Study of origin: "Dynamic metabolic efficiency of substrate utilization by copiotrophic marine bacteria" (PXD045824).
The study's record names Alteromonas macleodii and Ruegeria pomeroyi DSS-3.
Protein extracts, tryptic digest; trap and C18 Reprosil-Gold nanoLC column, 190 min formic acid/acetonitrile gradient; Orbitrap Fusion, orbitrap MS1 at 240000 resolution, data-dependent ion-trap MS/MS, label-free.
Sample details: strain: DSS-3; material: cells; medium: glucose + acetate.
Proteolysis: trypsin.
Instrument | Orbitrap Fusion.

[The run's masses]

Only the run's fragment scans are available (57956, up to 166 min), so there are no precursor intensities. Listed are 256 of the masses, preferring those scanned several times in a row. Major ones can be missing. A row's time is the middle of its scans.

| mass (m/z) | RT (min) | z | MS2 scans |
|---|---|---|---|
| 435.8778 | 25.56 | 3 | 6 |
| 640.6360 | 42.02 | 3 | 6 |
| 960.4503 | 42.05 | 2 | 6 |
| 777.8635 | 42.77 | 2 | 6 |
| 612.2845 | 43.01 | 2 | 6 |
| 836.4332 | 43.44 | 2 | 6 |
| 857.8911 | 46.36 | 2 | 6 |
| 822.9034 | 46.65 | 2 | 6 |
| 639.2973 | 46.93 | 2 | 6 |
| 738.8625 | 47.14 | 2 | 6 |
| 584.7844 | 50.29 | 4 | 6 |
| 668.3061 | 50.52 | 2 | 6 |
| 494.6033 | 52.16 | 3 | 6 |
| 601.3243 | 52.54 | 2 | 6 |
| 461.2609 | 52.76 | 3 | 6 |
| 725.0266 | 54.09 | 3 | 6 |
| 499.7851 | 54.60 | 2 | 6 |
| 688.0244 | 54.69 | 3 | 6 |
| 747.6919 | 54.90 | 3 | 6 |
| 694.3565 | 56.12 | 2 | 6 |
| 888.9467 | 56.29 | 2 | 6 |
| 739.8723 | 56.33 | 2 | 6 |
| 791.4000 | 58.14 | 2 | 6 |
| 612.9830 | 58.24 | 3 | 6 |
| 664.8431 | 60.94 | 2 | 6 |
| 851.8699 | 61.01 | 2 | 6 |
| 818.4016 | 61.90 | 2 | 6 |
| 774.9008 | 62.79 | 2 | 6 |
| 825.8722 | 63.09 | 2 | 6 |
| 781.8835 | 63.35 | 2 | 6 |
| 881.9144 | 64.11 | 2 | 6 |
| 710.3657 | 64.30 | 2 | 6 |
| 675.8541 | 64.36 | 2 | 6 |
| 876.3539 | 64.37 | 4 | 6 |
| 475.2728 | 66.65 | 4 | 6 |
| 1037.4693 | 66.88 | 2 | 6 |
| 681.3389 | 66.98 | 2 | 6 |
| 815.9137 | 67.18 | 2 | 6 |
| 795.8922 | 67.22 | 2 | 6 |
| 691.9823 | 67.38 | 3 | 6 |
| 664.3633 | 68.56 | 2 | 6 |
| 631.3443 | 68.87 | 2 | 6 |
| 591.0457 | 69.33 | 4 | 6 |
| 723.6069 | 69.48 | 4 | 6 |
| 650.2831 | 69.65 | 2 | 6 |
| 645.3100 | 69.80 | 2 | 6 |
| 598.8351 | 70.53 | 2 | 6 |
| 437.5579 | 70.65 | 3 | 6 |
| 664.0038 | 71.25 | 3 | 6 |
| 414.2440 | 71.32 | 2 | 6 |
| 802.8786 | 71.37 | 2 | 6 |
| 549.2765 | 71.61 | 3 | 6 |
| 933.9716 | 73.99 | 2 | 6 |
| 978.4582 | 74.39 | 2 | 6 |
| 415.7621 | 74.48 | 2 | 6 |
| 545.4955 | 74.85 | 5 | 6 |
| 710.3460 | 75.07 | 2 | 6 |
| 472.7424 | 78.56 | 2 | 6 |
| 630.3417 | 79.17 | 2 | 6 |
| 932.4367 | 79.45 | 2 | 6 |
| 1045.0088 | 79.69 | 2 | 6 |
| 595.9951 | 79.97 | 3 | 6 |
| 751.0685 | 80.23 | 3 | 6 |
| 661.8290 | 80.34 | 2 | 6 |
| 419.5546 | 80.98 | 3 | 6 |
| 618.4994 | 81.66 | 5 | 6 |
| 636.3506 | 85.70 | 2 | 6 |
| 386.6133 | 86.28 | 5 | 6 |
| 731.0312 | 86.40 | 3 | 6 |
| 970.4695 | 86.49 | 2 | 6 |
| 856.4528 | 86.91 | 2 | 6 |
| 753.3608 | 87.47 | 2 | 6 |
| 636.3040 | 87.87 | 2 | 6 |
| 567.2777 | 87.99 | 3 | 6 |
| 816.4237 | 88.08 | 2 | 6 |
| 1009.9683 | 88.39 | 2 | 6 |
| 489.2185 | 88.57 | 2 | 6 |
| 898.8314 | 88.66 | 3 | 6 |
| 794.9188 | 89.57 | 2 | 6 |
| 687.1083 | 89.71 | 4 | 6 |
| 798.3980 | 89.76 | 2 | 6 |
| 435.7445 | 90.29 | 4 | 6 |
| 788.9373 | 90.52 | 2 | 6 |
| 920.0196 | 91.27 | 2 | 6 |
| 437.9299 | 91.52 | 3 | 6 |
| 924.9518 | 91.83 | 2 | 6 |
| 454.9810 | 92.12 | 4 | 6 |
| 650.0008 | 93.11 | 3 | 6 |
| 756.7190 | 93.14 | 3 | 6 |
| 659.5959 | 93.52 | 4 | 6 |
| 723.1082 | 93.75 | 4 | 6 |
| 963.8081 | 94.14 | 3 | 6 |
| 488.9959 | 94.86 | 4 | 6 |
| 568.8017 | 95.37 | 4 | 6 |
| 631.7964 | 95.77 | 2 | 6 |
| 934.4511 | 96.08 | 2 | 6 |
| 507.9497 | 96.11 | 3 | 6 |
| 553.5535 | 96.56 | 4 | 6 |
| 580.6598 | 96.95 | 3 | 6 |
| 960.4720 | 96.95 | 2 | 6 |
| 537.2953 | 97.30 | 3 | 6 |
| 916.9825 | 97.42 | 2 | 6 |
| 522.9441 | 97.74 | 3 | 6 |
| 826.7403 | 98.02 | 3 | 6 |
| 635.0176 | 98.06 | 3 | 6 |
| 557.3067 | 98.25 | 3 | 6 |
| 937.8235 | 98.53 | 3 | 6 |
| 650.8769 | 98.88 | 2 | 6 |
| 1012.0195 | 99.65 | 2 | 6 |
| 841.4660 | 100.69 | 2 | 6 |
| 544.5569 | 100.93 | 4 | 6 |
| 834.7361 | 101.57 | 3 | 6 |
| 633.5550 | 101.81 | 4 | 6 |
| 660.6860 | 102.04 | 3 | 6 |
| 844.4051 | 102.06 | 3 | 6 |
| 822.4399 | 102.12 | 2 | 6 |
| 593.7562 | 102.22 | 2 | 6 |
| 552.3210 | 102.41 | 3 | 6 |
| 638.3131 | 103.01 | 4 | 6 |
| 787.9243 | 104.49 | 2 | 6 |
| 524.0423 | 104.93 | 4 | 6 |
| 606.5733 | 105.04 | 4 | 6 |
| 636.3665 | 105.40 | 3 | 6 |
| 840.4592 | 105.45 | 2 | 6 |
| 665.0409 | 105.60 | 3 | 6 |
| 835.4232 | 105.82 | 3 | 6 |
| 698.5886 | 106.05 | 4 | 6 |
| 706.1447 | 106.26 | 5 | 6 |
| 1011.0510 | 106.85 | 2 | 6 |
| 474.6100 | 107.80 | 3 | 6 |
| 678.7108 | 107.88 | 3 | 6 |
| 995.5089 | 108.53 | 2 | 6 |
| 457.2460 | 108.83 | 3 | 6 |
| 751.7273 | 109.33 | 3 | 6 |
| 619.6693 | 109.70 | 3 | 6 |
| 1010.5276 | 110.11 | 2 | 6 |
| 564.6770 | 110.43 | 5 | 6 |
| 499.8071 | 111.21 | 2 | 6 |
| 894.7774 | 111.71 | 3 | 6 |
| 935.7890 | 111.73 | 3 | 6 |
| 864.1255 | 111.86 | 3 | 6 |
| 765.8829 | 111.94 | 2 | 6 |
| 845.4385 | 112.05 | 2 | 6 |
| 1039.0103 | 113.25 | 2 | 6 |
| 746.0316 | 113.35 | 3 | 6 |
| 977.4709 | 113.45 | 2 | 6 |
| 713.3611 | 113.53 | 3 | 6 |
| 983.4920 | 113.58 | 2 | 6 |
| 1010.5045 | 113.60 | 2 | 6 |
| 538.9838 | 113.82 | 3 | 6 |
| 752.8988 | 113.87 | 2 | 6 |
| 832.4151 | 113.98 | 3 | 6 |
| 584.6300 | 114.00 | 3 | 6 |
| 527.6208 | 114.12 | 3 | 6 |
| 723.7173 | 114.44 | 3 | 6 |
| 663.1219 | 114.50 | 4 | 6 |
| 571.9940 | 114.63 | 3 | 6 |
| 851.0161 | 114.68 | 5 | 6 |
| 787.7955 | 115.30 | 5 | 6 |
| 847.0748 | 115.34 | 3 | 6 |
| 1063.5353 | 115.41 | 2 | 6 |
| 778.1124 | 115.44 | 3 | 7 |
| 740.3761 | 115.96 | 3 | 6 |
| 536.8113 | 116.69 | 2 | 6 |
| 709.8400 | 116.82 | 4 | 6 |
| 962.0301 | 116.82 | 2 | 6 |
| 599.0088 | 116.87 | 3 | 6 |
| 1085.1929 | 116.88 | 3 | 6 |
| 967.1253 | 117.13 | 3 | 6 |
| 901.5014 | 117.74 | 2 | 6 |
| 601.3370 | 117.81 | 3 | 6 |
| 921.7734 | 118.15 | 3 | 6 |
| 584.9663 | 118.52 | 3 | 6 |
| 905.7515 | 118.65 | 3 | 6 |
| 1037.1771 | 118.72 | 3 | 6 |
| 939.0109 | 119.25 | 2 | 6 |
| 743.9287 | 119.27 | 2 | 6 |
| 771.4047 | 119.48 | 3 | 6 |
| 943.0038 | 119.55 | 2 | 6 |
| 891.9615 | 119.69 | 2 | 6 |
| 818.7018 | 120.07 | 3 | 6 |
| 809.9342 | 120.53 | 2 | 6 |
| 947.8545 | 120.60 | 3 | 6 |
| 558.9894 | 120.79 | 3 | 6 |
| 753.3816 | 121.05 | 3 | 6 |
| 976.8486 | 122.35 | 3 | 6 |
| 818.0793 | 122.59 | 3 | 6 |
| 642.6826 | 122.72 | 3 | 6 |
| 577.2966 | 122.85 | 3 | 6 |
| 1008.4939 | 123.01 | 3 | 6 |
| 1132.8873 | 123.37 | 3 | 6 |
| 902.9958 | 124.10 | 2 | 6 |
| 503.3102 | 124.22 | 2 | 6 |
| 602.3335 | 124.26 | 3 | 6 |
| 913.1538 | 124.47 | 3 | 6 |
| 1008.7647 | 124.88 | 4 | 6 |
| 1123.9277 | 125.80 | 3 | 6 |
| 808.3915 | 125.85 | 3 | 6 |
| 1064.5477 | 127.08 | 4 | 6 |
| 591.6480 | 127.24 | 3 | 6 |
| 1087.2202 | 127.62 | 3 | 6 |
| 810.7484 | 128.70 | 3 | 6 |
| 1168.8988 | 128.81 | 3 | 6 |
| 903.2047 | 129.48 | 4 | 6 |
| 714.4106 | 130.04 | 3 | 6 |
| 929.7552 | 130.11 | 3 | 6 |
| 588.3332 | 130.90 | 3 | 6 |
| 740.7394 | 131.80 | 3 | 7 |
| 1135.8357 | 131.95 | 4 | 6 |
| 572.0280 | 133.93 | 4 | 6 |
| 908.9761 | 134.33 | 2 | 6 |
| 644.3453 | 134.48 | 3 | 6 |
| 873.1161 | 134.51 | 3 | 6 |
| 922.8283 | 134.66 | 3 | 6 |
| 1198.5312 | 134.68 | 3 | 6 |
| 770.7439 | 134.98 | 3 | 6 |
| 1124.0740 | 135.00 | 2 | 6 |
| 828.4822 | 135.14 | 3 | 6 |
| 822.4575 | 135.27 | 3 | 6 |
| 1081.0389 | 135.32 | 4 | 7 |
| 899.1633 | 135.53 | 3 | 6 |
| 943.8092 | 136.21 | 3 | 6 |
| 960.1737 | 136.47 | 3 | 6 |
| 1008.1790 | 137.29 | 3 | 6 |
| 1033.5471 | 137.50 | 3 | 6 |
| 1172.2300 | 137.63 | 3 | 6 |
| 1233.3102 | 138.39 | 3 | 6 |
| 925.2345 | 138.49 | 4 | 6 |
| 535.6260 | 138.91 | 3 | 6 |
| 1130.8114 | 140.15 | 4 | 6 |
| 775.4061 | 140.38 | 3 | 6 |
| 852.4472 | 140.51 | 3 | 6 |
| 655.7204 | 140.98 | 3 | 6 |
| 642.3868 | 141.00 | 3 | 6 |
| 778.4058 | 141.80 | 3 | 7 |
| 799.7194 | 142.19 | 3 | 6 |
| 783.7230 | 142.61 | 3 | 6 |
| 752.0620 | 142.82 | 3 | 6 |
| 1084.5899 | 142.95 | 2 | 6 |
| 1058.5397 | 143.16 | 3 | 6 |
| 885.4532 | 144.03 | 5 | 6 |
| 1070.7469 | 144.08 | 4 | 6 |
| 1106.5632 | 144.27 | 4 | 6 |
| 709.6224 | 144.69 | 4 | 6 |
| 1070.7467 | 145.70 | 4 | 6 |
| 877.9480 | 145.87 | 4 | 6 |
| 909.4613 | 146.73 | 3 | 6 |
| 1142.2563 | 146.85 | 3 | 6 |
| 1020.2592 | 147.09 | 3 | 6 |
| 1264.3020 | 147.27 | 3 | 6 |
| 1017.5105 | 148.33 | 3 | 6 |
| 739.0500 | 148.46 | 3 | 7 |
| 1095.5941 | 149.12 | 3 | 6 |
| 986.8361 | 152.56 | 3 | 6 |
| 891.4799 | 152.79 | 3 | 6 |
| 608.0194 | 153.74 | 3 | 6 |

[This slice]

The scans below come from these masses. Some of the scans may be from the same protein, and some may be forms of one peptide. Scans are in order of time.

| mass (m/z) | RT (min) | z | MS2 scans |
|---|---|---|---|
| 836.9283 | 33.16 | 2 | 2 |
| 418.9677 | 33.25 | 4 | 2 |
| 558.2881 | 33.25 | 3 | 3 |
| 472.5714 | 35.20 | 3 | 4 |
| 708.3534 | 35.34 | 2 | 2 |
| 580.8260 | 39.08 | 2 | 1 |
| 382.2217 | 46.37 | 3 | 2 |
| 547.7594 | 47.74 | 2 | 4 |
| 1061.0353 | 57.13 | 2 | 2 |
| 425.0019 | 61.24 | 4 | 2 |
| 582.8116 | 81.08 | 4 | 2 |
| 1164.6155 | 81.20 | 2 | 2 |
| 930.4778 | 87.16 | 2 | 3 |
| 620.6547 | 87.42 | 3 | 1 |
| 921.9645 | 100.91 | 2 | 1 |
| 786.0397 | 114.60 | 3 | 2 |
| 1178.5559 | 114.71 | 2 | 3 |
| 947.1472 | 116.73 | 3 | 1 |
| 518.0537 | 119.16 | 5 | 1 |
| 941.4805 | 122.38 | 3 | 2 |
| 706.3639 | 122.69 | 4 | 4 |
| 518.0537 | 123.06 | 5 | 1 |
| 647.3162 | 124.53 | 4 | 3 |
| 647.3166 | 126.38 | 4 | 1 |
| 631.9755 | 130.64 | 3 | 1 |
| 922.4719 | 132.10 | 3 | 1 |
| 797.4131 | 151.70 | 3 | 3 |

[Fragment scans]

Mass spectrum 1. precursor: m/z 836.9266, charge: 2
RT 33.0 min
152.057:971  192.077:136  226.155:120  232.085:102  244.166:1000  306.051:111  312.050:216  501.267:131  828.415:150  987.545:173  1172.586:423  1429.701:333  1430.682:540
Best candidate: TRKGEVVTDADEQPK
Estimated confidence: 0.60
Runners-up: n/a
Protein: Acetyl-CoA C-acetyltransferase (SPO3408, Q5LN04), if the peptide is right
Interpreted peaks: 244.166 is y2, 1172.586 is b11, 1429.701 is b13, 828.415 is prec-17^2+, 501.267 is y4, 226.155 is y2-18

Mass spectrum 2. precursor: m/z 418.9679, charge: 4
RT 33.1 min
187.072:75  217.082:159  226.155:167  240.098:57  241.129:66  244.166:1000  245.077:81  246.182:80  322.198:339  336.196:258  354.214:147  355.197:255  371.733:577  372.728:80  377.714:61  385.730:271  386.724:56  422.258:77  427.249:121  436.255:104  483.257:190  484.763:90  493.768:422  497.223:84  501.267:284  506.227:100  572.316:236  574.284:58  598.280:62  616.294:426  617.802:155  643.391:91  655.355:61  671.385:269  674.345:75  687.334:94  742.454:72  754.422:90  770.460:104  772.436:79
Best candidate: TRKGEVVTDADEQPK
Estimated confidence: 0.99
Runners-up: n/a
Protein: Acetyl-CoA C-acetyltransferase (SPO3408, Q5LN04)
Interpreted peaks: 244.166 is y2, 616.294 is y5, 493.768 is b9^2+, 501.267 is y4, 385.730 is b7^2+, 671.385 is b6, 336.196 is b6^2+, 355.197 is y3-17, 572.316 is b5, 483.257 is y4-18, 226.155 is y2-18, 217.082 is int(TD), 354.214 is y3-18, 427.249 is b8-18^2+, 436.255 is b8^2+, 770.460 is b7, 687.334 is y6, 643.391 is a6, 484.763 is b9-18^2+, 245.077 is int(DE), 187.072 is int(GE), 742.454 is a7, 241.129 is b2-17, 598.280 is y5-18

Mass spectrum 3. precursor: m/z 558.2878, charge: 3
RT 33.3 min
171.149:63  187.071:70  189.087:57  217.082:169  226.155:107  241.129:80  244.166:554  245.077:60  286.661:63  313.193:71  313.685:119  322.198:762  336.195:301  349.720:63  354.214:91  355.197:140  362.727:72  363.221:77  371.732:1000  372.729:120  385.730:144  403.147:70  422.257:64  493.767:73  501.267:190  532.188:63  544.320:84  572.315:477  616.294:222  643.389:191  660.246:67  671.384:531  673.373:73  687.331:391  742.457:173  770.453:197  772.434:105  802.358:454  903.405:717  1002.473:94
Same neutral mass as scan 2, in a different charge state and at about the same time. Recurring here: scan 2's b6^2+, b7, b7^2+, b9^2+, y2, y4, y5 and y6.
Best candidate: TRKGEVVTDADEQPK
Estimated confidence: 0.99
Runners-up: n/a
Protein: Acetyl-CoA C-acetyltransferase (SPO3408, Q5LN04)
Interpreted peaks: 903.405 is y8, 244.166 is y2, 671.384 is b6, 572.315 is b5, 802.358 is y7, 687.331 is y6, 336.195 is b6^2+, 616.294 is y5, 770.453 is b7, 643.389 is a6, 501.267 is y4, 742.457 is a7, 217.082 is int(TD), 385.730 is b7^2+, 355.197 is y3-17, 226.155 is y2-18, 1002.473 is y9, 354.214 is y3-18, 544.320 is a5, 241.129 is b2-17, 493.767 is b9^2+, 403.147 is int(TDAD), 187.071 is int(GE), 286.661 is b5^2+, 245.077 is int(DE), 189.087 is int(TD-28)

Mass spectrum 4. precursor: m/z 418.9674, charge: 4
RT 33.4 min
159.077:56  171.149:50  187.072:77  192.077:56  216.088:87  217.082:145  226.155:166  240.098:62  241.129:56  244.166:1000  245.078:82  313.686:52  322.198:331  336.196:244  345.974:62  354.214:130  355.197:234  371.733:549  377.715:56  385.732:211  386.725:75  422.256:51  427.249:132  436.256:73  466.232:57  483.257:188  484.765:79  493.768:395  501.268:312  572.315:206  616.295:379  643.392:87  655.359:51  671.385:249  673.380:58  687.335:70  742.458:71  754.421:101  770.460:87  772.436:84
Same neutral mass as scan 3, at another charge and at about the same time. The peaks in common include that scan's b6^2+, b7, b7^2+, b9^2+, y2, y4, y5 and y6.
Best candidate: TRKGEVVTDADEQPK
Estimated confidence: 0.99
Runners-up: n/a
Protein: Acetyl-CoA C-acetyltransferase (SPO3408, Q5LN04)
Interpreted peaks: 244.166 is y2, 493.768 is b9^2+, 616.295 is y5, 501.268 is y4, 671.385 is b6, 336.196 is b6^2+, 355.197 is y3-17, 385.732 is b7^2+, 572.315 is b5, 483.257 is y4-18, 226.155 is y2-18, 217.082 is int(TD), 427.249 is b8-18^2+, 354.214 is y3-18, 643.392 is a6, 770.460 is b7, 245.078 is int(DE), 484.765 is b9-18^2+, 187.072 is int(GE), 436.256 is b8^2+, 742.458 is a7, 687.335 is y6, 241.129 is b2-17, 159.077 is int(GE-28)

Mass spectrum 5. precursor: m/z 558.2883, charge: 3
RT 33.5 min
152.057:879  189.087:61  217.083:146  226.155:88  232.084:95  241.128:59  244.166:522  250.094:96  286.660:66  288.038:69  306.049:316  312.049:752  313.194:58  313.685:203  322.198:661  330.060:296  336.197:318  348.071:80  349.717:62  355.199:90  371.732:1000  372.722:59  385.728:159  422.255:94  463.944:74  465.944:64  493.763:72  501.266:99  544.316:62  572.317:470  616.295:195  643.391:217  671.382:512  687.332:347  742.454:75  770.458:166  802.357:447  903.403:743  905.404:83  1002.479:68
Same neutral mass as scan 2, in a different charge state and at about the same time. Shared peaks include that scan's b6^2+, b7, b7^2+, b9^2+, y2, y4, y5 and y6.
Best candidate: TRKGEVVTDADEQPK
Estimated confidence: 0.99
Runners-up: n/a
Protein: Acetyl-CoA C-acetyltransferase (SPO3408, Q5LN04)
Interpreted peaks: 903.403 is y8, 244.166 is y2, 671.382 is b6, 572.317 is b5, 802.357 is y7, 687.332 is y6, 336.197 is b6^2+, 643.391 is a6, 616.295 is y5, 770.458 is b7, 385.728 is b7^2+, 217.083 is int(TD), 501.266 is y4, 355.199 is y3-17, 226.155 is y2-18, 742.454 is a7, 493.763 is b9^2+, 1002.479 is y9, 286.660 is b5^2+, 544.316 is a5, 189.087 is int(TD-28), 241.128 is b2-17

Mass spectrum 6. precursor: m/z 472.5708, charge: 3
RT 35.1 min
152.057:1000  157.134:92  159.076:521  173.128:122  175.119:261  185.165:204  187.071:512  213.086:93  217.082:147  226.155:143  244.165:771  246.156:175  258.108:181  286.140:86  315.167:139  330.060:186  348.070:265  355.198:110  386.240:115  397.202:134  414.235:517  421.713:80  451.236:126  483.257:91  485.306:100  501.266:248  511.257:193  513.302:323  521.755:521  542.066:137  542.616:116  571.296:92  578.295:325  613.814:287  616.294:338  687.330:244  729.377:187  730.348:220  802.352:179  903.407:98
Relative to scan 4, this peptide measures about 257.15 Da lighter. The peaks in common include that scan's y2, y4, y5 and y6. Moved by the same mass: scan 4's b5 to 315.167 (b3 here), b6 to 414.235 (b4 here), b7 to 513.302 (b5 here).
Best candidate: KGEVVTDADEQPK
Estimated confidence: 0.99
Runners-up: n/a
Protein: Acetyl-CoA C-acetyltransferase (SPO3408, Q5LN04)
Interpreted peaks: 244.165 is y2, 414.235 is b4, 616.294 is y5, 513.302 is b5, 501.266 is y4, 687.330 is y6, 729.377 is b7, 802.352 is y7, 226.155 is y2-18, 315.167 is b3, 386.240 is a4, 355.198 is y3-17, 485.306 is a5, 903.407 is y8, 483.257 is y4-18, 286.140 is int(GEV)

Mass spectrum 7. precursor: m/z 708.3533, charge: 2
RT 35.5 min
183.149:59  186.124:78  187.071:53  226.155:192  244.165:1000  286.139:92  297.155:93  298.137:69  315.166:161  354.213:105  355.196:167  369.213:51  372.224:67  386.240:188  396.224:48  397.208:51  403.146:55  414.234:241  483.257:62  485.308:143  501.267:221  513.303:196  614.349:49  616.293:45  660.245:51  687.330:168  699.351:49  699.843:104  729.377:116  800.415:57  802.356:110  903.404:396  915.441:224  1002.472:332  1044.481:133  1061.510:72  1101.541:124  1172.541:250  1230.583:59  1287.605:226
Same neutral mass as scan 6, in a different charge state and at about the same time. Shared peaks include that scan's b5, b7, y2, y4, y5, y6, y7 and y8.
Best candidate: KGEVVTDADEQPK
Estimated confidence: 0.99
Runners-up: n/a
Protein: Acetyl-CoA C-acetyltransferase (SPO3408, Q5LN04)
Interpreted peaks: 244.165 is y2, 903.404 is y8, 1002.472 is y9, 1172.541 is b11, 414.234 is b4, 1287.605 is y12, 915.441 is b9, 501.267 is y4, 513.303 is b5, 226.155 is y2-18, 386.240 is a4, 687.330 is y6, 355.196 is y3-17, 315.166 is b3, 485.308 is a5, 1044.481 is b10, 1101.541 is y10, 729.377 is b7, 802.356 is y7, 354.213 is y3-18, 699.843 is prec-17^2+, 297.155 is b3-18, 286.139 is int(GEV), 186.124 is b2, 298.137 is b3-17, 372.224 is y3, 483.257 is y4-18, 1230.583 is y11, 800.415 is b8, 403.146 is int(TDAD), 187.071 is int(GE), 397.208 is b4-17, 614.349 is b6, 699.351 is prec-18^2+, 396.224 is b4-18, 616.293 is y5

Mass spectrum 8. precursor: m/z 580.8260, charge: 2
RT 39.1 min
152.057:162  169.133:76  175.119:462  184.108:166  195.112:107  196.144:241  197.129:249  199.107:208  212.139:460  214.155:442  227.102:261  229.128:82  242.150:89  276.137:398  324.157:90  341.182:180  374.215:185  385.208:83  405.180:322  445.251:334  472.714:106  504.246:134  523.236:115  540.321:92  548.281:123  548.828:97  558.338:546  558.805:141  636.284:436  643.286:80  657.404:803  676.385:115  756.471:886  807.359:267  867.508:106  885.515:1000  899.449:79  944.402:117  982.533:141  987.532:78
Best candidate: M(ox)KEVVIAGAAR
Estimated confidence: 0.99
Runners-up: n/a
Protein: Acetyl-CoA C-acetyltransferase (SPO3408, Q5LN04)
Interpreted peaks: 885.515 is y9, 756.471 is y8, 657.404 is y7, 558.338 is y6, 175.119 is y1, 212.139 is b2-64, 276.137 is b2, 445.251 is y5, 405.180 is b3, 374.215 is y4, 341.182 is b3-64, 504.246 is b4, 867.508 is y9-18, 548.828 is prec-64^2+, 242.150 is int(IAG), 229.128 is y2-17

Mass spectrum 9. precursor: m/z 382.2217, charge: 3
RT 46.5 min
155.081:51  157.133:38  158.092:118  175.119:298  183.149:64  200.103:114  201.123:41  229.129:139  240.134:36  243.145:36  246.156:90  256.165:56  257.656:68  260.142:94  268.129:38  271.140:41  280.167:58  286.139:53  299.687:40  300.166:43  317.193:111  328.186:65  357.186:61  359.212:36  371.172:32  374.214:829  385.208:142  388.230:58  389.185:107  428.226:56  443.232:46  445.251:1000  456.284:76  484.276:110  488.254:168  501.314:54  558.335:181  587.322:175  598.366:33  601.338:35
Compared with scan 8, the neutral mass is about 15.99 Da lighter. The peaks in common include that scan's y1, y4, y5 and y6. Shifted by that mass: that scan's b2 to 260.142, b3 to 389.185, b4 to 488.254.
Best candidate: MKEVVIAGAAR
Estimated confidence: 0.99
Runners-up: n/a
Protein: Acetyl-CoA C-acetyltransferase (SPO3408, Q5LN04)
Interpreted peaks: 445.251 is y5, 374.214 is y4, 175.119 is y1, 558.335 is y6, 587.322 is b5, 488.254 is b4, 229.129 is y2-17, 158.092 is y1-17, 200.103 is int(AGA), 317.193 is y3, 389.185 is b3, 260.142 is b2, 246.156 is y2, 456.284 is int(KEVV), 328.186 is int(EVV), 357.186 is y4-17, 428.226 is y5-17, 300.166 is y3-17, 271.140 is int(AGAA), 371.172 is b3-18

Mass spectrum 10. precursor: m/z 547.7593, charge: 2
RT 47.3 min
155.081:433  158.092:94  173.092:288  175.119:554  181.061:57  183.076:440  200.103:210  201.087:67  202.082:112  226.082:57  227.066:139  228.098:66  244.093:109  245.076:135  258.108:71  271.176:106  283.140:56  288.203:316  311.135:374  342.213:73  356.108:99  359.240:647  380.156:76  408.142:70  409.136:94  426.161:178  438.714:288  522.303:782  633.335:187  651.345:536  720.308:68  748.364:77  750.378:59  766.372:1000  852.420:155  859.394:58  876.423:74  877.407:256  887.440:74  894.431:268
Best candidate: EAQDEYALR
Estimated confidence: 0.99
Runners-up: n/a
Protein: Acetyl-CoA C-acetyltransferase (SPO3408, Q5LN04)
Interpreted peaks: 766.372 is y6, 522.303 is y4, 359.240 is y3, 175.119 is y1, 651.345 is y5, 183.076 is b2-18, 311.135 is b3-18, 288.203 is y2, 173.092 is a2, 438.714 is y7-18^2+, 894.431 is y7, 877.407 is y7-17, 200.103 is int(AQ), 633.335 is y5-18, 426.161 is b4-18, 227.066 is int(DE-18), 245.076 is int(DE), 244.093 is int(QD), 271.176 is y2-17, 158.092 is y1-17, 748.364 is y6-18, 876.423 is y7-18, 342.213 is y3-17, 408.142 is int(DEY), 201.087 is b2

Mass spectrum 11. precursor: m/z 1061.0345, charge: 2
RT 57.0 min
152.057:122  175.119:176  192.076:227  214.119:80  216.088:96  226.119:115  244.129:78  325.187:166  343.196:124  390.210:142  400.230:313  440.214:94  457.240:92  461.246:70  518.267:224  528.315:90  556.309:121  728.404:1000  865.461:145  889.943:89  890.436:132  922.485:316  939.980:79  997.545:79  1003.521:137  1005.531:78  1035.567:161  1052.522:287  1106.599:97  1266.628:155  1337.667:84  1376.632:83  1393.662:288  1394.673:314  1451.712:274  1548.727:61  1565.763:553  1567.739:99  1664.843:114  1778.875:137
Best candidate: DKVNVNGGAC(cam)ALGHPIGASGAR
Estimated confidence: 0.99
Runners-up: n/a
Protein: Acetyl-CoA C-acetyltransferase (SPO3408, Q5LN04)
Interpreted peaks: 728.404 is y8, 1565.763 is y17, 922.485 is y10, 1394.673 is b14 M+1, 1393.662 is b14, 1052.522 is prec-17^2+, 1451.712 is y16, 518.267 is y6, 175.119 is y1, 325.187 is b3-18, 1035.567 is y11, 1266.628 is y13, 865.461 is y9, 390.210 is y4, 1003.521 is y21^2+, 1778.875 is y19, 343.196 is b3, 556.309 is b5, 226.119 is b2-18, 1664.843 is y18, 1106.599 is y12, 440.214 is b4-17, 457.240 is b4, 528.315 is a5, 889.943 is y19^2+, 1337.667 is y14, 1376.632 is b14-17, 214.119 is int(VN), 244.129 is b2, 461.246 is y5, 1548.727 is y17-17

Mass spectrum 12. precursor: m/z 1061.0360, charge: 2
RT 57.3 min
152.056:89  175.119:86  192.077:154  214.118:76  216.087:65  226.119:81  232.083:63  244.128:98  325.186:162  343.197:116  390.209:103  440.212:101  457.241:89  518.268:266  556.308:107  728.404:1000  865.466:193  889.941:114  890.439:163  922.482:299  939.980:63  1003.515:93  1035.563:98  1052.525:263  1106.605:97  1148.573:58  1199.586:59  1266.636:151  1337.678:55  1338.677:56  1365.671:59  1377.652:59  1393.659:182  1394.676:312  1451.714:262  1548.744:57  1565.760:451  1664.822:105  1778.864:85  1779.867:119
The same precursor as scan 11 and at about the same time. Shared peaks include scan 11's y13, y14, y16, y17, y18, y19, y19^2+ and y21^2+.
Best candidate: DKVNVNGGAC(cam)ALGHPIGASGAR
Estimated confidence: 0.99
Runners-up: n/a
Protein: Acetyl-CoA C-acetyltransferase (SPO3408, Q5LN04)
Interpreted peaks: 728.404 is y8, 1565.760 is y17, 1394.676 is y15, 922.482 is y10, 518.268 is y6, 1052.525 is prec-17^2+, 1451.714 is y16, 865.466 is y9, 1393.659 is b14, 890.439 is y19^2+ M+1, 325.186 is b3-18, 1266.636 is y13, 1779.867 is y19 M+1, 343.197 is b3, 889.941 is y19^2+, 556.308 is b5, 1664.822 is y18, 390.209 is y4, 440.212 is b4-17, 244.128 is b2, 1035.563 is y11, 1106.605 is y12, 1003.515 is y21^2+, 457.241 is b4, 175.119 is y1, 1778.864 is y19, 226.119 is b2-18, 214.118 is int(VN), 1199.586 is b12, 1377.652 is y15-17, 1365.671 is a14, 1548.744 is y17-17, 1338.677 is y14 M+1, 1337.678 is y14

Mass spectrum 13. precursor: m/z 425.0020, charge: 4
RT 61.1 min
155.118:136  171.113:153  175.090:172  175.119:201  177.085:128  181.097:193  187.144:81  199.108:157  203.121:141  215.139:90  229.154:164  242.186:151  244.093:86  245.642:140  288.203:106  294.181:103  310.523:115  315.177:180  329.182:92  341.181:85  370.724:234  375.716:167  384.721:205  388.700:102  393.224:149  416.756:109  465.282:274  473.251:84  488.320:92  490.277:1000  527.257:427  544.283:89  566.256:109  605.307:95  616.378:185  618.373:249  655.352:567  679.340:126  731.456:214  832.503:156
Best candidate: SARPDKIPTLKPAFR
Estimated confidence: 0.99
Runners-up: n/a
Protein: Acetyl-CoA C-acetyltransferase (SPO3408, Q5LN04)
Interpreted peaks: 490.277 is y4, 655.352 is b6, 527.257 is b5, 465.282 is y8^2+, 618.373 is y5, 731.456 is y6, 384.721 is b7^2+, 175.119 is y1, 181.097 is int(PT-18), 315.177 is b3, 375.716 is b7-18^2+, 199.108 is int(PT), 832.503 is y7, 171.113 is int(PT-28), 242.186 is int(KI), 393.224 is y3, 245.642 is y4^2+, 310.523 is y8^3+, 416.756 is y7^2+, 215.139 is int(TL), 341.181 is int(PDK), 473.251 is y4-17, 187.144 is int(TL-28)

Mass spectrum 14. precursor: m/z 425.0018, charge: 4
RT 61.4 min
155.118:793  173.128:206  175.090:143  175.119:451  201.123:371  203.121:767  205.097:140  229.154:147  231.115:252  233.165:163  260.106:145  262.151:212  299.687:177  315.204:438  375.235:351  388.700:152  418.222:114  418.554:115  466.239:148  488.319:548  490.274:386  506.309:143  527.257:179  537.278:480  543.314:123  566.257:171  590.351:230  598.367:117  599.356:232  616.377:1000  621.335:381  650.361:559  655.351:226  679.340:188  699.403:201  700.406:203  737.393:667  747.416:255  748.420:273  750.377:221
The same precursor as scan 13 and at about the same time. Shared peaks include that scan's b5, b6, y1 and y4.
Best candidate: SARPDKIPTLKPAFR
Estimated confidence: 0.90
Runners-up: n/a
Protein: Acetyl-CoA C-acetyltransferase (SPO3408, Q5LN04)
Interpreted peaks: 175.119 is y1, 490.274 is y4, 655.351 is b6, 527.257 is b5
Further peaks fit a co-eluting peptide: LSLAQYR [z=2] - 201.123 is b2, 466.239 is y3, 537.278 is y4, 650.361 is y5, 737.393 is y6

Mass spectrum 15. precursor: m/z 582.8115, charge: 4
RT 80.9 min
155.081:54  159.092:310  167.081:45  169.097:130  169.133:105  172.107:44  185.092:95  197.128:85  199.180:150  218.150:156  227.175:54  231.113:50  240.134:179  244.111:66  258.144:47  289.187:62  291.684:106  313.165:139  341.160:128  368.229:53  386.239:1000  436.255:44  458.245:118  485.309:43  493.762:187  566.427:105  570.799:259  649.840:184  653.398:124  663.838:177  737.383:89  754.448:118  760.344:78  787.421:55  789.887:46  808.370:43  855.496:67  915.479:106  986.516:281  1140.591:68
Best candidate: ILGHASHAQAPGWFTTAPVPAAK
Estimated confidence: 0.99
Runners-up: n/a
Protein: Acetyl-CoA C-acetyltransferase (SPO3408, Q5LN04)
Interpreted peaks: 386.239 is y4, 159.092 is Imm-W, 986.516 is b10, 570.799 is b12^2+, 493.762 is b10^2+, 240.134 is int(PAA), 663.838 is b13^2+, 218.150 is y2, 199.180 is a2, 169.097 is int(AP), 341.160 is int(PGW), 653.398 is y7, 754.448 is y8, 458.245 is b9^2+, 915.479 is b9, 291.684 is y6^2+, 169.133 is int(PV-28), 197.128 is int(PV), 1140.591 is b12, 855.496 is y9, 289.187 is y3, 787.421 is b8, 227.175 is b2, 155.081 is int(PG), 368.229 is y4-18, 436.255 is int(PVPAA), 485.309 is y5

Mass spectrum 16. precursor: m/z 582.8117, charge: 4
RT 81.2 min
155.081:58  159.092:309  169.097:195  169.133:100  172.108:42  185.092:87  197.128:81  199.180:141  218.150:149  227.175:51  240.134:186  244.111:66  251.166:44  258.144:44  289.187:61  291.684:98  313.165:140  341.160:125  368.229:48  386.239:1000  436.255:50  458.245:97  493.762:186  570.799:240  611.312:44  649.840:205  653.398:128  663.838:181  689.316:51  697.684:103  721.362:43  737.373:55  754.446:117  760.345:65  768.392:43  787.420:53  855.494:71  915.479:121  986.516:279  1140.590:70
Same precursor as scan 15 and at about the same time. Recurring here: that scan's b13^2+, y2, y3, y4, y6^2+, y7, y8 and y9.
Best candidate: ILGHASHAQAPGWFTTAPVPAAK
Estimated confidence: 0.99
Runners-up: n/a
Protein: Acetyl-CoA C-acetyltransferase (SPO3408, Q5LN04)
Interpreted peaks: 386.239 is y4, 159.092 is Imm-W, 986.516 is b10, 570.799 is b12^2+, 169.097 is int(AP), 493.762 is b10^2+, 240.134 is int(PAA), 663.838 is b13^2+, 218.150 is y2, 199.180 is a2, 653.398 is y7, 341.160 is int(PGW), 915.479 is b9, 754.446 is y8, 169.133 is int(PV-28), 291.684 is y6^2+, 458.245 is b9^2+, 197.128 is int(PV), 855.494 is y9, 1140.590 is b12, 289.187 is y3, 155.081 is int(PG), 737.373 is b14^2+, 787.420 is b8, 227.175 is b2, 436.255 is int(PVPAA), 368.229 is y4-18

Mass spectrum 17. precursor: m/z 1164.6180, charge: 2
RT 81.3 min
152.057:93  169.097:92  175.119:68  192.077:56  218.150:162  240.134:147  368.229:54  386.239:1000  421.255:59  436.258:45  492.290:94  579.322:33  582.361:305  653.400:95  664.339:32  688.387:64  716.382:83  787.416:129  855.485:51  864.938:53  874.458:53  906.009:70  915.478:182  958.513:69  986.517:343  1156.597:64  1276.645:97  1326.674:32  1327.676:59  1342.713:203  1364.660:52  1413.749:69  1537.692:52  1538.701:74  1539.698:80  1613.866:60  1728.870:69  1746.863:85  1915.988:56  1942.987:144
Same neutral mass as scan 16, in a different charge state and at about the same time. Recurring here: scan 16's b8, b9, b10, y2, y4, y7 and y9.
Best candidate: ILGHASHAQAPGWFTTAPVPAAK
Estimated confidence: 0.99
Runners-up: n/a
Protein: Acetyl-CoA C-acetyltransferase (SPO3408, Q5LN04)
Interpreted peaks: 386.239 is y4, 986.517 is b10, 582.361 is y6, 1342.713 is y13, 915.478 is b9, 218.150 is y2, 240.134 is int(PAA), 1942.987 is b19, 787.416 is b8, 653.400 is y7, 492.290 is b5, 169.097 is int(AP), 1746.863 is b17, 716.382 is b7, 1413.749 is y14, 1728.870 is b17-18, 958.513 is a10, 688.387 is a7, 421.255 is b4, 368.229 is y4-18, 864.938 is b17-18^2+, 855.485 is y9, 436.258 is int(PVPAA), 579.322 is b6, 1326.674 is b13

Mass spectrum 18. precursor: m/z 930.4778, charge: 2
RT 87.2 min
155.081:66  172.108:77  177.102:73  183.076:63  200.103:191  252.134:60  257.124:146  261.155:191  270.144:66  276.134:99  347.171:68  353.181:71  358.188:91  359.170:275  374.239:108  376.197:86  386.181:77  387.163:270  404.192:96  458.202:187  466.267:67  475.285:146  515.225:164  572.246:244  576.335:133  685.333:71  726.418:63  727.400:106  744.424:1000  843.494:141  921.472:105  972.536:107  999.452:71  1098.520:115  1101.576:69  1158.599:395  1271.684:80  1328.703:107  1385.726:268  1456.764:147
Best candidate: QAGFAGGLGEEVPATTLNK
Estimated confidence: 0.99
Runners-up: n/a
Protein: Acetyl-CoA C-acetyltransferase (SPO3408, Q5LN04)
Interpreted peaks: 744.424 is y7, 1158.599 is y11, 387.163 is b4-17, 1385.726 is y14, 572.246 is b7-17, 200.103 is b2, 261.155 is y2, 458.202 is b5-17, 515.225 is b6-17, 1456.764 is y15, 475.285 is y4, 257.124 is b3, 843.494 is y8, 576.335 is y5, 1098.520 is b12-18, 374.239 is y3, 972.536 is y9, 1328.703 is y13, 727.400 is y7-17, 921.472 is prec-18^2+, 276.134 is int(AGF), 404.192 is b4, 376.197 is a4, 1271.684 is y12, 386.181 is b4-18, 172.108 is a2, 685.333 is b8-17, 999.452 is b11-18, 1101.576 is y10, 347.171 is int(AGFA), 270.144 is int(PAT), 726.418 is y7-18, 183.076 is b2-17, 252.134 is int(PAT-18)

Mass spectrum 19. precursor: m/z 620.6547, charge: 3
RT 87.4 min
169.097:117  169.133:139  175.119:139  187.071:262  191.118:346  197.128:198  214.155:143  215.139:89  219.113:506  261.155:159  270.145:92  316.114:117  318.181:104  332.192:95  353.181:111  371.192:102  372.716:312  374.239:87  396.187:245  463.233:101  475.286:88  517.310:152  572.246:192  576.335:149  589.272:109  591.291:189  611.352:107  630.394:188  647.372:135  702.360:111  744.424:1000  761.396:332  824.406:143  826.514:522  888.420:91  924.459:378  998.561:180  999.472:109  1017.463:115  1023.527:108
The same neutral mass as scan 18, in a different charge state and at about the same time. The peaks in common include scan 18's y2, y3, y4, y5 and y7.
Best candidate: QAGFAGGLGEEVPATTLNK
Estimated confidence: 0.99
Runners-up: n/a
Protein: Acetyl-CoA C-acetyltransferase (SPO3408, Q5LN04)
Interpreted peaks: 744.424 is y7, 372.716 is y7^2+, 572.246 is b7-17, 261.155 is y2, 576.335 is y5, 647.372 is y6, 316.114 is int(GEE), 1017.463 is b11, 702.360 is b8, 589.272 is b7, 371.192 is int(PATT), 270.145 is int(PAT), 888.420 is b10, 475.286 is y4, 374.239 is y3

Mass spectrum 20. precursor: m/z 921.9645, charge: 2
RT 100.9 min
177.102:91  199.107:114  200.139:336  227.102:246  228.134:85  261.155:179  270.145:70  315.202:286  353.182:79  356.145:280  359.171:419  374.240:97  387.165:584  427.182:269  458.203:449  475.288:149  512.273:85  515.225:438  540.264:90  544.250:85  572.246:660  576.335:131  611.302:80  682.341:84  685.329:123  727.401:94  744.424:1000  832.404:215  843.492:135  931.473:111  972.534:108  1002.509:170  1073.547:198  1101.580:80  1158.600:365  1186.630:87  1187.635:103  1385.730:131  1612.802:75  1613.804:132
Compared with scan 18, this peptide measures about 17.03 Da lighter. The peaks in common include scan 18's y4, y5, y7, y8, y9, y10, y11 and y14. Moved by the same mass: that scan's b4 to 387.165.
Best candidate: (pyro)-QAGFAGGLGEEVPATTLNK
Estimated confidence: 0.99
Runners-up: n/a
Protein: Acetyl-CoA C-acetyltransferase (SPO3408, Q5LN04)
Interpreted peaks: 744.424 is y7, 572.246 is b7, 387.165 is b4, 458.203 is b5, 515.225 is b6, 359.171 is a4, 1158.600 is y11, 261.155 is y2, 475.288 is y4, 843.492 is y8, 576.335 is y5, 1385.730 is y14, 685.329 is b8, 972.534 is y9, 374.240 is y3, 727.401 is y7-17, 544.250 is a7, 1101.580 is y10, 270.145 is int(PAT)
Further peaks fit a co-eluting peptide: NIPEEALAAVGETTEPAK [z=2] - 228.134 is b2, 315.202 is y3, 832.404 is y8, 931.473 is y9, 1002.509 is y10, 1073.547 is y11, 1186.630 is y12, 1612.802 is y16

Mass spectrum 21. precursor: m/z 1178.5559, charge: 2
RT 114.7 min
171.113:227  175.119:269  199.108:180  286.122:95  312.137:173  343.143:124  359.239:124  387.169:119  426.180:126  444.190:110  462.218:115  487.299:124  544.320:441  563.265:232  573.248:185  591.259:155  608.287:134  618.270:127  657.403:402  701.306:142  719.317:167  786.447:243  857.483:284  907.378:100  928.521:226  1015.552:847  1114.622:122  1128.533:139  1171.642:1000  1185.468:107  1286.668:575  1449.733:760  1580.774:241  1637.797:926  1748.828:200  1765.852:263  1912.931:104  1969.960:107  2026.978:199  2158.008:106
Best candidate: TPMGGFQGMYDGVSAAELGGAAIR
Estimated confidence: 0.99
Runners-up: n/a
Protein: Acetyl-CoA C-acetyltransferase (SPO3408, Q5LN04)
Interpreted peaks: 1171.642 is y13, 1637.797 is y17, 1015.552 is y11, 1449.733 is y15, 1286.668 is y14, 544.320 is y6, 657.403 is y7, 857.483 is y9, 175.119 is y1, 1765.852 is y18, 786.447 is y8, 1580.774 is y16, 563.265 is a6, 171.113 is a2, 928.521 is y10, 1748.828 is y18-17, 2026.978 is y21, 573.248 is b6-18, 199.108 is b2, 312.137 is b3-18, 719.317 is b7, 591.259 is b6, 701.306 is b7-18, 618.270 is int(PMGGFQ), 426.180 is b5-18, 359.239 is y3, 343.143 is int(PMGG), 487.299 is y5, 1114.622 is y12, 387.169 is b4, 444.190 is b5, 1185.468 is b11, 2158.008 is y22, 1912.931 is y19, 907.378 is b9, 286.122 is int(PMG)

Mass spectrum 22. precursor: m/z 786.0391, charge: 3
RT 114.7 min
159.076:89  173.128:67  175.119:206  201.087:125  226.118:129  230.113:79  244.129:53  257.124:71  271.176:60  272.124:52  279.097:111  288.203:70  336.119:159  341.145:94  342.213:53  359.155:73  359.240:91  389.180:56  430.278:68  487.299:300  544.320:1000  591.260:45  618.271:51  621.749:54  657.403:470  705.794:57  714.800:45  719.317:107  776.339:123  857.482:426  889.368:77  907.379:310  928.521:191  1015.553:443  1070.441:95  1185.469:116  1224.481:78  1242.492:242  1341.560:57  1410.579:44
The same neutral mass as scan 21, in a different charge state and at about the same time. Recurring here: scan 21's y1, y3, y5, y6, y7, y9, y10 and y11.
Best candidate: TPMGGFQGMYDGVSAAELGGAAIR
Estimated confidence: 0.98
Runners-up: n/a
Protein: Acetyl-CoA C-acetyltransferase (SPO3408, Q5LN04)
Interpreted peaks: 544.320 is y6, 657.403 is y7, 1015.553 is y11, 857.482 is y9, 907.379 is b9, 487.299 is y5, 1242.492 is b12, 175.119 is y1, 928.521 is y10, 336.119 is int(YDG), 226.118 is int(GVS-18), 201.087 is int(AE), 776.339 is b8, 1185.469 is b11, 279.097 is int(YD), 719.317 is b7, 1070.441 is b10, 359.240 is y3, 159.076 is int(SA), 230.113 is int(SAA), 1224.481 is b12-18, 889.368 is b9-18, 359.155 is int(DGVS), 257.124 is int(GGAA), 288.203 is y2, 430.278 is y4, 271.176 is y2-17, 1341.560 is b13, 244.129 is int(GVS), 342.213 is y3-17, 272.124 is int(DGV), 618.271 is int(PMGGFQ), 591.260 is b6, 1410.579 is b14-18

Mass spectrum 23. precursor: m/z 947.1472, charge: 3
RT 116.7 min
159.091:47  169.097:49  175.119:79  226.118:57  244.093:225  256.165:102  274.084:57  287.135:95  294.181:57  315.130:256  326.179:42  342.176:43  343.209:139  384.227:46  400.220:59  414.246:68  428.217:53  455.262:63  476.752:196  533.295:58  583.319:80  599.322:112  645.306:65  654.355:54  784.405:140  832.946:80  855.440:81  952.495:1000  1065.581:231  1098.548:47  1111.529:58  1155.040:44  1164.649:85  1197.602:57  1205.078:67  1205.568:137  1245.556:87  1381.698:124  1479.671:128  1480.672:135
Best candidate: AALAGAGAATVDEVLM(ox)GC(cam)VLPAGQGQAPAR selected as M+1
Estimated confidence: 0.99
Runners-up: n/a
Protein: Acetyl-CoA C-acetyltransferase (SPO3408, Q5LN04)
Interpreted peaks: 952.495 is y10, 1065.581 is y11, 476.752 is y10^2+, 784.405 is y8, 343.209 is y3, 1381.698 is y14, 599.322 is y6, 256.165 is b3, 1164.649 is y12, 855.440 is y9, 583.319 is b8, 175.119 is y1, 414.246 is y4, 455.262 is b6, 533.295 is y11^2+, 226.118 is int(PAG), 1197.602 is b14, 654.355 is b9, 169.097 is int(PA), 1098.548 is b13, 384.227 is b5, 326.179 is y3-17

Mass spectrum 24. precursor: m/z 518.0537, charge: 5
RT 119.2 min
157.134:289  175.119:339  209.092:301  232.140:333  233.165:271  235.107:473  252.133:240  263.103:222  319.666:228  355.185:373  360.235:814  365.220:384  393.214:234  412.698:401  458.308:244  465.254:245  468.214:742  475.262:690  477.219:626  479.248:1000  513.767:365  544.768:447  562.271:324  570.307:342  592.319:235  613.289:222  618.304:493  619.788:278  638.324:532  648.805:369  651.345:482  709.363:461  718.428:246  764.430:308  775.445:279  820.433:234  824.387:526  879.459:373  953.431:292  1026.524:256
Best candidate: IGHGQVIDHMFLDGLEDAYDKGR
Estimated confidence: 0.99
Runners-up: n/a
Protein: Acetyl-CoA C-acetyltransferase (SPO3408, Q5LN04)
Interpreted peaks: 479.248 is b9^2+, 360.235 is y3, 468.214 is y8-18^2+, 475.262 is y4, 477.219 is y8^2+, 638.324 is y5, 824.387 is y7, 618.304 is b11^2+, 235.107 is int(AY), 709.363 is y6, 544.768 is b10^2+, 412.698 is y7^2+, 355.185 is y6^2+, 175.119 is y1, 232.140 is y2, 562.271 is y10^2+, 953.431 is y8, 619.788 is y11^2+, 592.319 is b6, 820.433 is b8, 319.666 is y5^2+

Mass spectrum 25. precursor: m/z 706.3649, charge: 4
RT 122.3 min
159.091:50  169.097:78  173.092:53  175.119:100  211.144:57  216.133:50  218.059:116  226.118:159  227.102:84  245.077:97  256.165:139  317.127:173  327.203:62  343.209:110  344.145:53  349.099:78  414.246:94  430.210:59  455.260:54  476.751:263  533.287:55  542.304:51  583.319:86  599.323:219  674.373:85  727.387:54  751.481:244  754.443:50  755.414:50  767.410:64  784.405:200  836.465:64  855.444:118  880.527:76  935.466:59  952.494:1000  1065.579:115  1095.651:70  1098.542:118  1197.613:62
Best candidate: AALAGAGAATVDEVLMGC(cam)VLPAGQGQAPAR
Estimated confidence: 0.99
Runners-up: n/a
Protein: Acetyl-CoA C-acetyltransferase (SPO3408, Q5LN04)
Interpreted peaks: 952.494 is y10, 476.751 is y10^2+, 599.323 is y6, 784.405 is y8, 317.127 is int(GC(cam)V), 226.118 is int(PAG), 256.165 is b3, 855.444 is y9, 1098.542 is b13, 218.059 is int(GC(cam)), 1065.579 is y11, 343.209 is y3, 175.119 is y1, 245.077 is int(DE), 414.246 is y4, 583.319 is b8, 169.097 is int(PA), 349.099 is int(MGC(cam)), 836.465 is b11-18, 1197.613 is b14, 327.203 is b4, 935.466 is y10-17, 430.210 is int(GC(cam)VL), 211.144 is int(LP), 455.260 is b6, 727.387 is y7, 344.145 is int(VDE), 173.092 is int(AT), 542.304 is y5

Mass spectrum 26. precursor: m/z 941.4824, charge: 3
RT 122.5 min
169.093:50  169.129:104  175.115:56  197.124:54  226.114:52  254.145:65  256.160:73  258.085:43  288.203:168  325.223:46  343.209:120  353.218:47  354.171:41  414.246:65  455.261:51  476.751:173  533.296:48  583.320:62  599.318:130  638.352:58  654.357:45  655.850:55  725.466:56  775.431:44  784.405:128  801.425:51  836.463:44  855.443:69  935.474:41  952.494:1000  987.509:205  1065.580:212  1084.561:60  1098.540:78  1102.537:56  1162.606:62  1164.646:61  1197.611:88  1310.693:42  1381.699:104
The same neutral mass as scan 25, at another charge and at about the same time. The peaks in common include that scan's b14, y3, y4, y8, y9, y10, y10^2+ and y11.
Best candidate: AALAGAGAATVDEVLMGC(cam)VLPAGQGQAPAR
Estimated confidence: 0.99
Runners-up: n/a
Protein: Acetyl-CoA C-acetyltransferase (SPO3408, Q5LN04)
Interpreted peaks: 952.494 is y10, 1065.580 is y11, 476.751 is y10^2+, 784.405 is y8, 343.209 is y3, 1381.699 is y14, 1197.611 is b14, 1098.540 is b13, 855.443 is y9, 414.246 is y4, 583.320 is b8, 1164.646 is y12, 455.261 is b6, 533.296 is y11^2+, 654.357 is b9, 836.463 is b11-18, 1310.693 is b15, 935.474 is prec-18^3+

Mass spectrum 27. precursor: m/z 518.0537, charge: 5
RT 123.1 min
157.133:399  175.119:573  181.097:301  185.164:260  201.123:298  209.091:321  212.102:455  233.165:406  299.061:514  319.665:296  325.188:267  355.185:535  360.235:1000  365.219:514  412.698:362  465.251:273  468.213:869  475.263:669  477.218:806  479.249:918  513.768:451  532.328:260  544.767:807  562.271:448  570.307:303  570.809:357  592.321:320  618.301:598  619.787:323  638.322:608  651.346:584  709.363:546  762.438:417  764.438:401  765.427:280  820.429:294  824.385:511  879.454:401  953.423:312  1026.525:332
The same precursor as scan 24, but 4 min later. Shared peaks include scan 24's y6, y6^2+, y7, y7^2+, y8, y8^2+, y10^2+ and y11^2+.
Best candidate: IGHGQVIDHMFLDGLEDAYDKGR
Estimated confidence: 0.99
Runners-up: n/a
Protein: Acetyl-CoA C-acetyltransferase (SPO3408, Q5LN04)
Interpreted peaks: 360.235 is y3, 479.249 is b9^2+, 468.213 is y8-18^2+, 544.767 is b10^2+, 477.218 is y8^2+, 475.263 is y4, 638.322 is y5, 618.301 is b11^2+, 175.119 is y1, 709.363 is y6, 355.185 is y6^2+, 824.385 is y7, 562.271 is y10^2+, 412.698 is y7^2+, 619.787 is y11^2+, 592.321 is b6, 953.423 is y8, 319.665 is y5^2+, 820.429 is b8

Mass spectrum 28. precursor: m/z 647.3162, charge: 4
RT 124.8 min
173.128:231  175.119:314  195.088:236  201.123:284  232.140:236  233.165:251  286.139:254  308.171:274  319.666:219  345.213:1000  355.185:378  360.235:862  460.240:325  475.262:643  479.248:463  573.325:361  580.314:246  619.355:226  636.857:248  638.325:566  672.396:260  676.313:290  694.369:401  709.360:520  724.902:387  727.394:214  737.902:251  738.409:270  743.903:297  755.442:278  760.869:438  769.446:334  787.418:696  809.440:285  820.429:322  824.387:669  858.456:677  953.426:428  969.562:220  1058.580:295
Same neutral mass as scan 24, in a different charge state, but 6 min later. Shared peaks include that scan's y3, y4, y5, y5^2+, y6, y6^2+, y7 and y8.
Best candidate: IGHGQVIDHMFLDGLEDAYDKGR
Estimated confidence: 0.99
Runners-up: n/a
Protein: Acetyl-CoA C-acetyltransferase (SPO3408, Q5LN04)
Interpreted peaks: 360.235 is y3, 824.387 is y7, 475.262 is y4, 638.325 is y5, 709.360 is y6, 479.248 is b9^2+, 760.869 is b14^2+, 953.426 is y8, 355.185 is y6^2+, 820.429 is b8, 175.119 is y1, 308.171 is b3, 286.139 is int(LDG), 195.088 is int(GH), 232.140 is y2, 319.666 is y5^2+
Further peaks fit a co-eluting peptide: IKELEGVLSLADVIDPTK [z=3] - 345.213 is y3, 460.240 is y4, 573.325 is y5, 672.396 is y6, 769.446 is b7, 787.418 is y7, 858.456 is y8, 969.562 is b9

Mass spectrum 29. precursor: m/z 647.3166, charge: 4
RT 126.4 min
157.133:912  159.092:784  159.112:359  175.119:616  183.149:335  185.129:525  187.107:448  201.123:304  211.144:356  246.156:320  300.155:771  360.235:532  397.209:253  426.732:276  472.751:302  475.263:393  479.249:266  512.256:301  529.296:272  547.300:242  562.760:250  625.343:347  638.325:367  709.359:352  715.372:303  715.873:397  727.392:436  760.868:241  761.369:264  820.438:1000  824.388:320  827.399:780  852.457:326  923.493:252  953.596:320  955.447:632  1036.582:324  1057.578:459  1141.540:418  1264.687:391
The same precursor as scan 28, but 2 min later. The peaks in common include that scan's b9^2+, b14^2+, y1, y3, y4, y5, y6 and y7.
Best candidate: IGHGQVIDHMFLDGLEDAYDKGR
Estimated confidence: 0.90
Runners-up: n/a
Protein: Acetyl-CoA C-acetyltransferase (SPO3408, Q5LN04)
Interpreted peaks: 820.438 is b8, 159.092 is y4^3+, 175.119 is y1, 360.235 is y3, 475.263 is y4, 638.325 is y5, 709.359 is y6, 824.388 is y7, 479.249 is b9^2+, 761.369 is b14^2+ M+1, 760.868 is b14^2+
Further peaks fit a co-eluting peptide: ALDLPDRLALADALWQSDIHEAR [z=4] - 185.129 is b2, 246.156 is y2, 300.155 is b3, 512.256 is y4, 625.343 is y5, 827.399 is y7, 1141.540 is y9, 1264.687 is b12

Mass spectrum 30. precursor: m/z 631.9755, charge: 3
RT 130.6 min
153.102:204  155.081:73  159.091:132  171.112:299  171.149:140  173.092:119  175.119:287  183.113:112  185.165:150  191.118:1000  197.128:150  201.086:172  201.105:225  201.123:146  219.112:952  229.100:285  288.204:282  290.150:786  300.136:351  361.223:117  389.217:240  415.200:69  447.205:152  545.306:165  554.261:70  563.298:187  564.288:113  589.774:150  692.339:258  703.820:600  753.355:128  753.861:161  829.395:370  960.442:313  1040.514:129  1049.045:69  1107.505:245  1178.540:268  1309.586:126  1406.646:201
Best candidate: AFAVVPMAFMHEMGLSR
Estimated confidence: 0.99
Runners-up: n/a
Protein: Acetyl-CoA C-acetyltransferase (SPO3408, Q5LN04)
Interpreted peaks: 191.118 is a2, 219.112 is b2, 290.150 is b3, 703.820 is y12^2+, 829.395 is y7, 300.136 is int(PMA), 960.442 is y8, 171.112 is int(AV), 175.119 is y1, 229.100 is int(PM), 1178.540 is y10, 692.339 is y6, 1107.505 is y9, 389.217 is b4, 201.105 is b2-18, 1406.646 is y12, 563.298 is y5, 753.861 is y13^2+ M+1, 447.205 is int(PMAF), 197.128 is int(VP), 589.774 is y10^2+, 201.123 is int(LS), 753.355 is y13^2+, 1309.586 is y11, 361.223 is a4, 183.113 is int(LS-18), 554.261 is y9^2+, 415.200 is y7^2+

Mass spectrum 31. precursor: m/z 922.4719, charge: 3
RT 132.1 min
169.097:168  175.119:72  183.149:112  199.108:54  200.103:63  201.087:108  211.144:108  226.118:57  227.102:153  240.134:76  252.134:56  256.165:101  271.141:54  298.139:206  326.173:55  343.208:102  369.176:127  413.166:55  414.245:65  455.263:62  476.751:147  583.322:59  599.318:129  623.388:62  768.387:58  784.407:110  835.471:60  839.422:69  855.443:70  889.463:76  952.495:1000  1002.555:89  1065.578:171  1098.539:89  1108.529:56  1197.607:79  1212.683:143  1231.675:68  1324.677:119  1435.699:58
Compared with scan 26, this peptide measures about 57.03 Da lighter. The peaks in common include that scan's b14, y3, y4, y8, y9, y10, y10^2+ and y11. Shifted by that mass: scan 26's y14 to 1324.677.
Best candidate: AALAGAGAATVDEVLMGCVLPAGQGQAPAR
Estimated confidence: 0.90
Runners-up: n/a
Protein: Acetyl-CoA C-acetyltransferase (SPO3408, Q5LN04)
Interpreted peaks: 952.495 is y10, 1065.578 is y11, 169.097 is int(PA), 476.751 is y10^2+, 1324.677 is y14, 183.149 is int(LP-28), 784.407 is y8, 211.144 is int(LP), 343.208 is y3, 256.165 is b3, 1098.539 is b13, 1197.607 is b14, 240.134 is int(APA), 175.119 is y1, 855.443 is y9, 414.245 is y4, 200.103 is int(QA), 455.263 is b6, 583.322 is b8, 226.118 is int(PAG), 271.141 is int(AGAA)

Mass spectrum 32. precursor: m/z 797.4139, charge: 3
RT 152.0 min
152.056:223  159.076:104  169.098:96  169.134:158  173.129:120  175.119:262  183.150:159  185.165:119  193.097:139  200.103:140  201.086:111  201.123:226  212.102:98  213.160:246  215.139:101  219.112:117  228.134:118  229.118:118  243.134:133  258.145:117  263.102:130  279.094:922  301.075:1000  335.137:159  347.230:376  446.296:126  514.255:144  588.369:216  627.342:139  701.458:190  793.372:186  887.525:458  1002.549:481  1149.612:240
Best candidate: SLQNALEAQASGAFDGEIAAVTVK
Estimated confidence: 0.90
Runners-up: n/a
Protein: Acetyl-CoA C-acetyltransferase (SPO3408, Q5LN04)
Interpreted peaks: 1002.549 is y10, 887.525 is y9, 347.230 is y3, 1149.612 is y11, 201.123 is b2, 588.369 is y6, 701.458 is y7, 514.255 is b5, 627.342 is b6, 446.296 is y4, 173.129 is a2, 215.139 is y4-17^2+

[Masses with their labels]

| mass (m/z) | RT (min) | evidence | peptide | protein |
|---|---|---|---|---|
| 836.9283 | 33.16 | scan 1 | TRKGEVVTDADEQPK (uncertain) | Acetyl-CoA C-acetyltransferase (Q5LN04), if the peptide is right |
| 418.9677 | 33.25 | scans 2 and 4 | TRKGEVVTDADEQPK | Acetyl-CoA C-acetyltransferase (Q5LN04) |
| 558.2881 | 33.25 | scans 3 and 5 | TRKGEVVTDADEQPK | Acetyl-CoA C-acetyltransferase (Q5LN04) |
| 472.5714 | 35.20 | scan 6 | KGEVVTDADEQPK | Acetyl-CoA C-acetyltransferase (Q5LN04) |
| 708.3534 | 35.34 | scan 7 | KGEVVTDADEQPK | Acetyl-CoA C-acetyltransferase (Q5LN04) |
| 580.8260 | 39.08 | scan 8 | M(ox)KEVVIAGAAR | Acetyl-CoA C-acetyltransferase (Q5LN04) |
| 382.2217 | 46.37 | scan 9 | MKEVVIAGAAR | Acetyl-CoA C-acetyltransferase (Q5LN04) |
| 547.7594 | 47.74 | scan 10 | EAQDEYALR | Acetyl-CoA C-acetyltransferase (Q5LN04) |
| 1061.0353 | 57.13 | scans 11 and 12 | DKVNVNGGAC(cam)ALGHPIGASGAR | Acetyl-CoA C-acetyltransferase (Q5LN04) |
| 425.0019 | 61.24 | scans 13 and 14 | SARPDKIPTLKPAFR | Acetyl-CoA C-acetyltransferase (Q5LN04) |
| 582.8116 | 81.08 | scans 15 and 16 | ILGHASHAQAPGWFTTAPVPAAK | Acetyl-CoA C-acetyltransferase (Q5LN04) |
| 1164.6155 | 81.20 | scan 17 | ILGHASHAQAPGWFTTAPVPAAK | Acetyl-CoA C-acetyltransferase (Q5LN04) |
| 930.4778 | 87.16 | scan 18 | QAGFAGGLGEEVPATTLNK | Acetyl-CoA C-acetyltransferase (Q5LN04) |
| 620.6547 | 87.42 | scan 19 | QAGFAGGLGEEVPATTLNK | Acetyl-CoA C-acetyltransferase (Q5LN04) |
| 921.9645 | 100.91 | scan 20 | (pyro)-QAGFAGGLGEEVPATTLNK | Acetyl-CoA C-acetyltransferase (Q5LN04) |
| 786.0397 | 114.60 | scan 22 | TPMGGFQGMYDGVSAAELGGAAIR | Acetyl-CoA C-acetyltransferase (Q5LN04) |
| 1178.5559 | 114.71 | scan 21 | TPMGGFQGMYDGVSAAELGGAAIR | Acetyl-CoA C-acetyltransferase (Q5LN04) |
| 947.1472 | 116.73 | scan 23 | AALAGAGAATVDEVLM(ox)GC(cam)VLPAGQGQAPAR selected as M+1 | Acetyl-CoA C-acetyltransferase (Q5LN04) |
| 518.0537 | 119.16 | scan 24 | IGHGQVIDHMFLDGLEDAYDKGR | Acetyl-CoA C-acetyltransferase (Q5LN04) |
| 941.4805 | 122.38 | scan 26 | AALAGAGAATVDEVLMGC(cam)VLPAGQGQAPAR | Acetyl-CoA C-acetyltransferase (Q5LN04) |
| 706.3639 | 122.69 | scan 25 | AALAGAGAATVDEVLMGC(cam)VLPAGQGQAPAR | Acetyl-CoA C-acetyltransferase (Q5LN04) |
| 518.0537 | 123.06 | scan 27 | IGHGQVIDHMFLDGLEDAYDKGR | Acetyl-CoA C-acetyltransferase (Q5LN04) |
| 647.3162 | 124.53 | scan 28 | IGHGQVIDHMFLDGLEDAYDKGR | Acetyl-CoA C-acetyltransferase (Q5LN04) |
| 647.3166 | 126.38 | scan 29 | IGHGQVIDHMFLDGLEDAYDKGR | Acetyl-CoA C-acetyltransferase (Q5LN04) |
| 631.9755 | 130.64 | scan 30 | AFAVVPMAFMHEMGLSR | Acetyl-CoA C-acetyltransferase (Q5LN04) |
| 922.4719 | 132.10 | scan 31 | AALAGAGAATVDEVLMGCVLPAGQGQAPAR | Acetyl-CoA C-acetyltransferase (Q5LN04) |
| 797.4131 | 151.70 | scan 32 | SLQNALEAQASGAFDGEIAAVTVK | Acetyl-CoA C-acetyltransferase (Q5LN04) |

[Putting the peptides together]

- Scans 2, 3, 4, 5, 6, 7, 8, 9, 10, 11, 12, 13, 14, 15, 16, 17, 18, 19, 20, 21, 22, 23, 24, 25, 26, 27, 28, 29, 30, 31 and 32: 13 peptides of Acetyl-CoA C-acetyltransferase (SPO3408, Q5LN04). These scans cover residues 1-84, 132-154, 172-234, 273-295 and 316-354 of its 390 residues. Scan 1 may belong here too.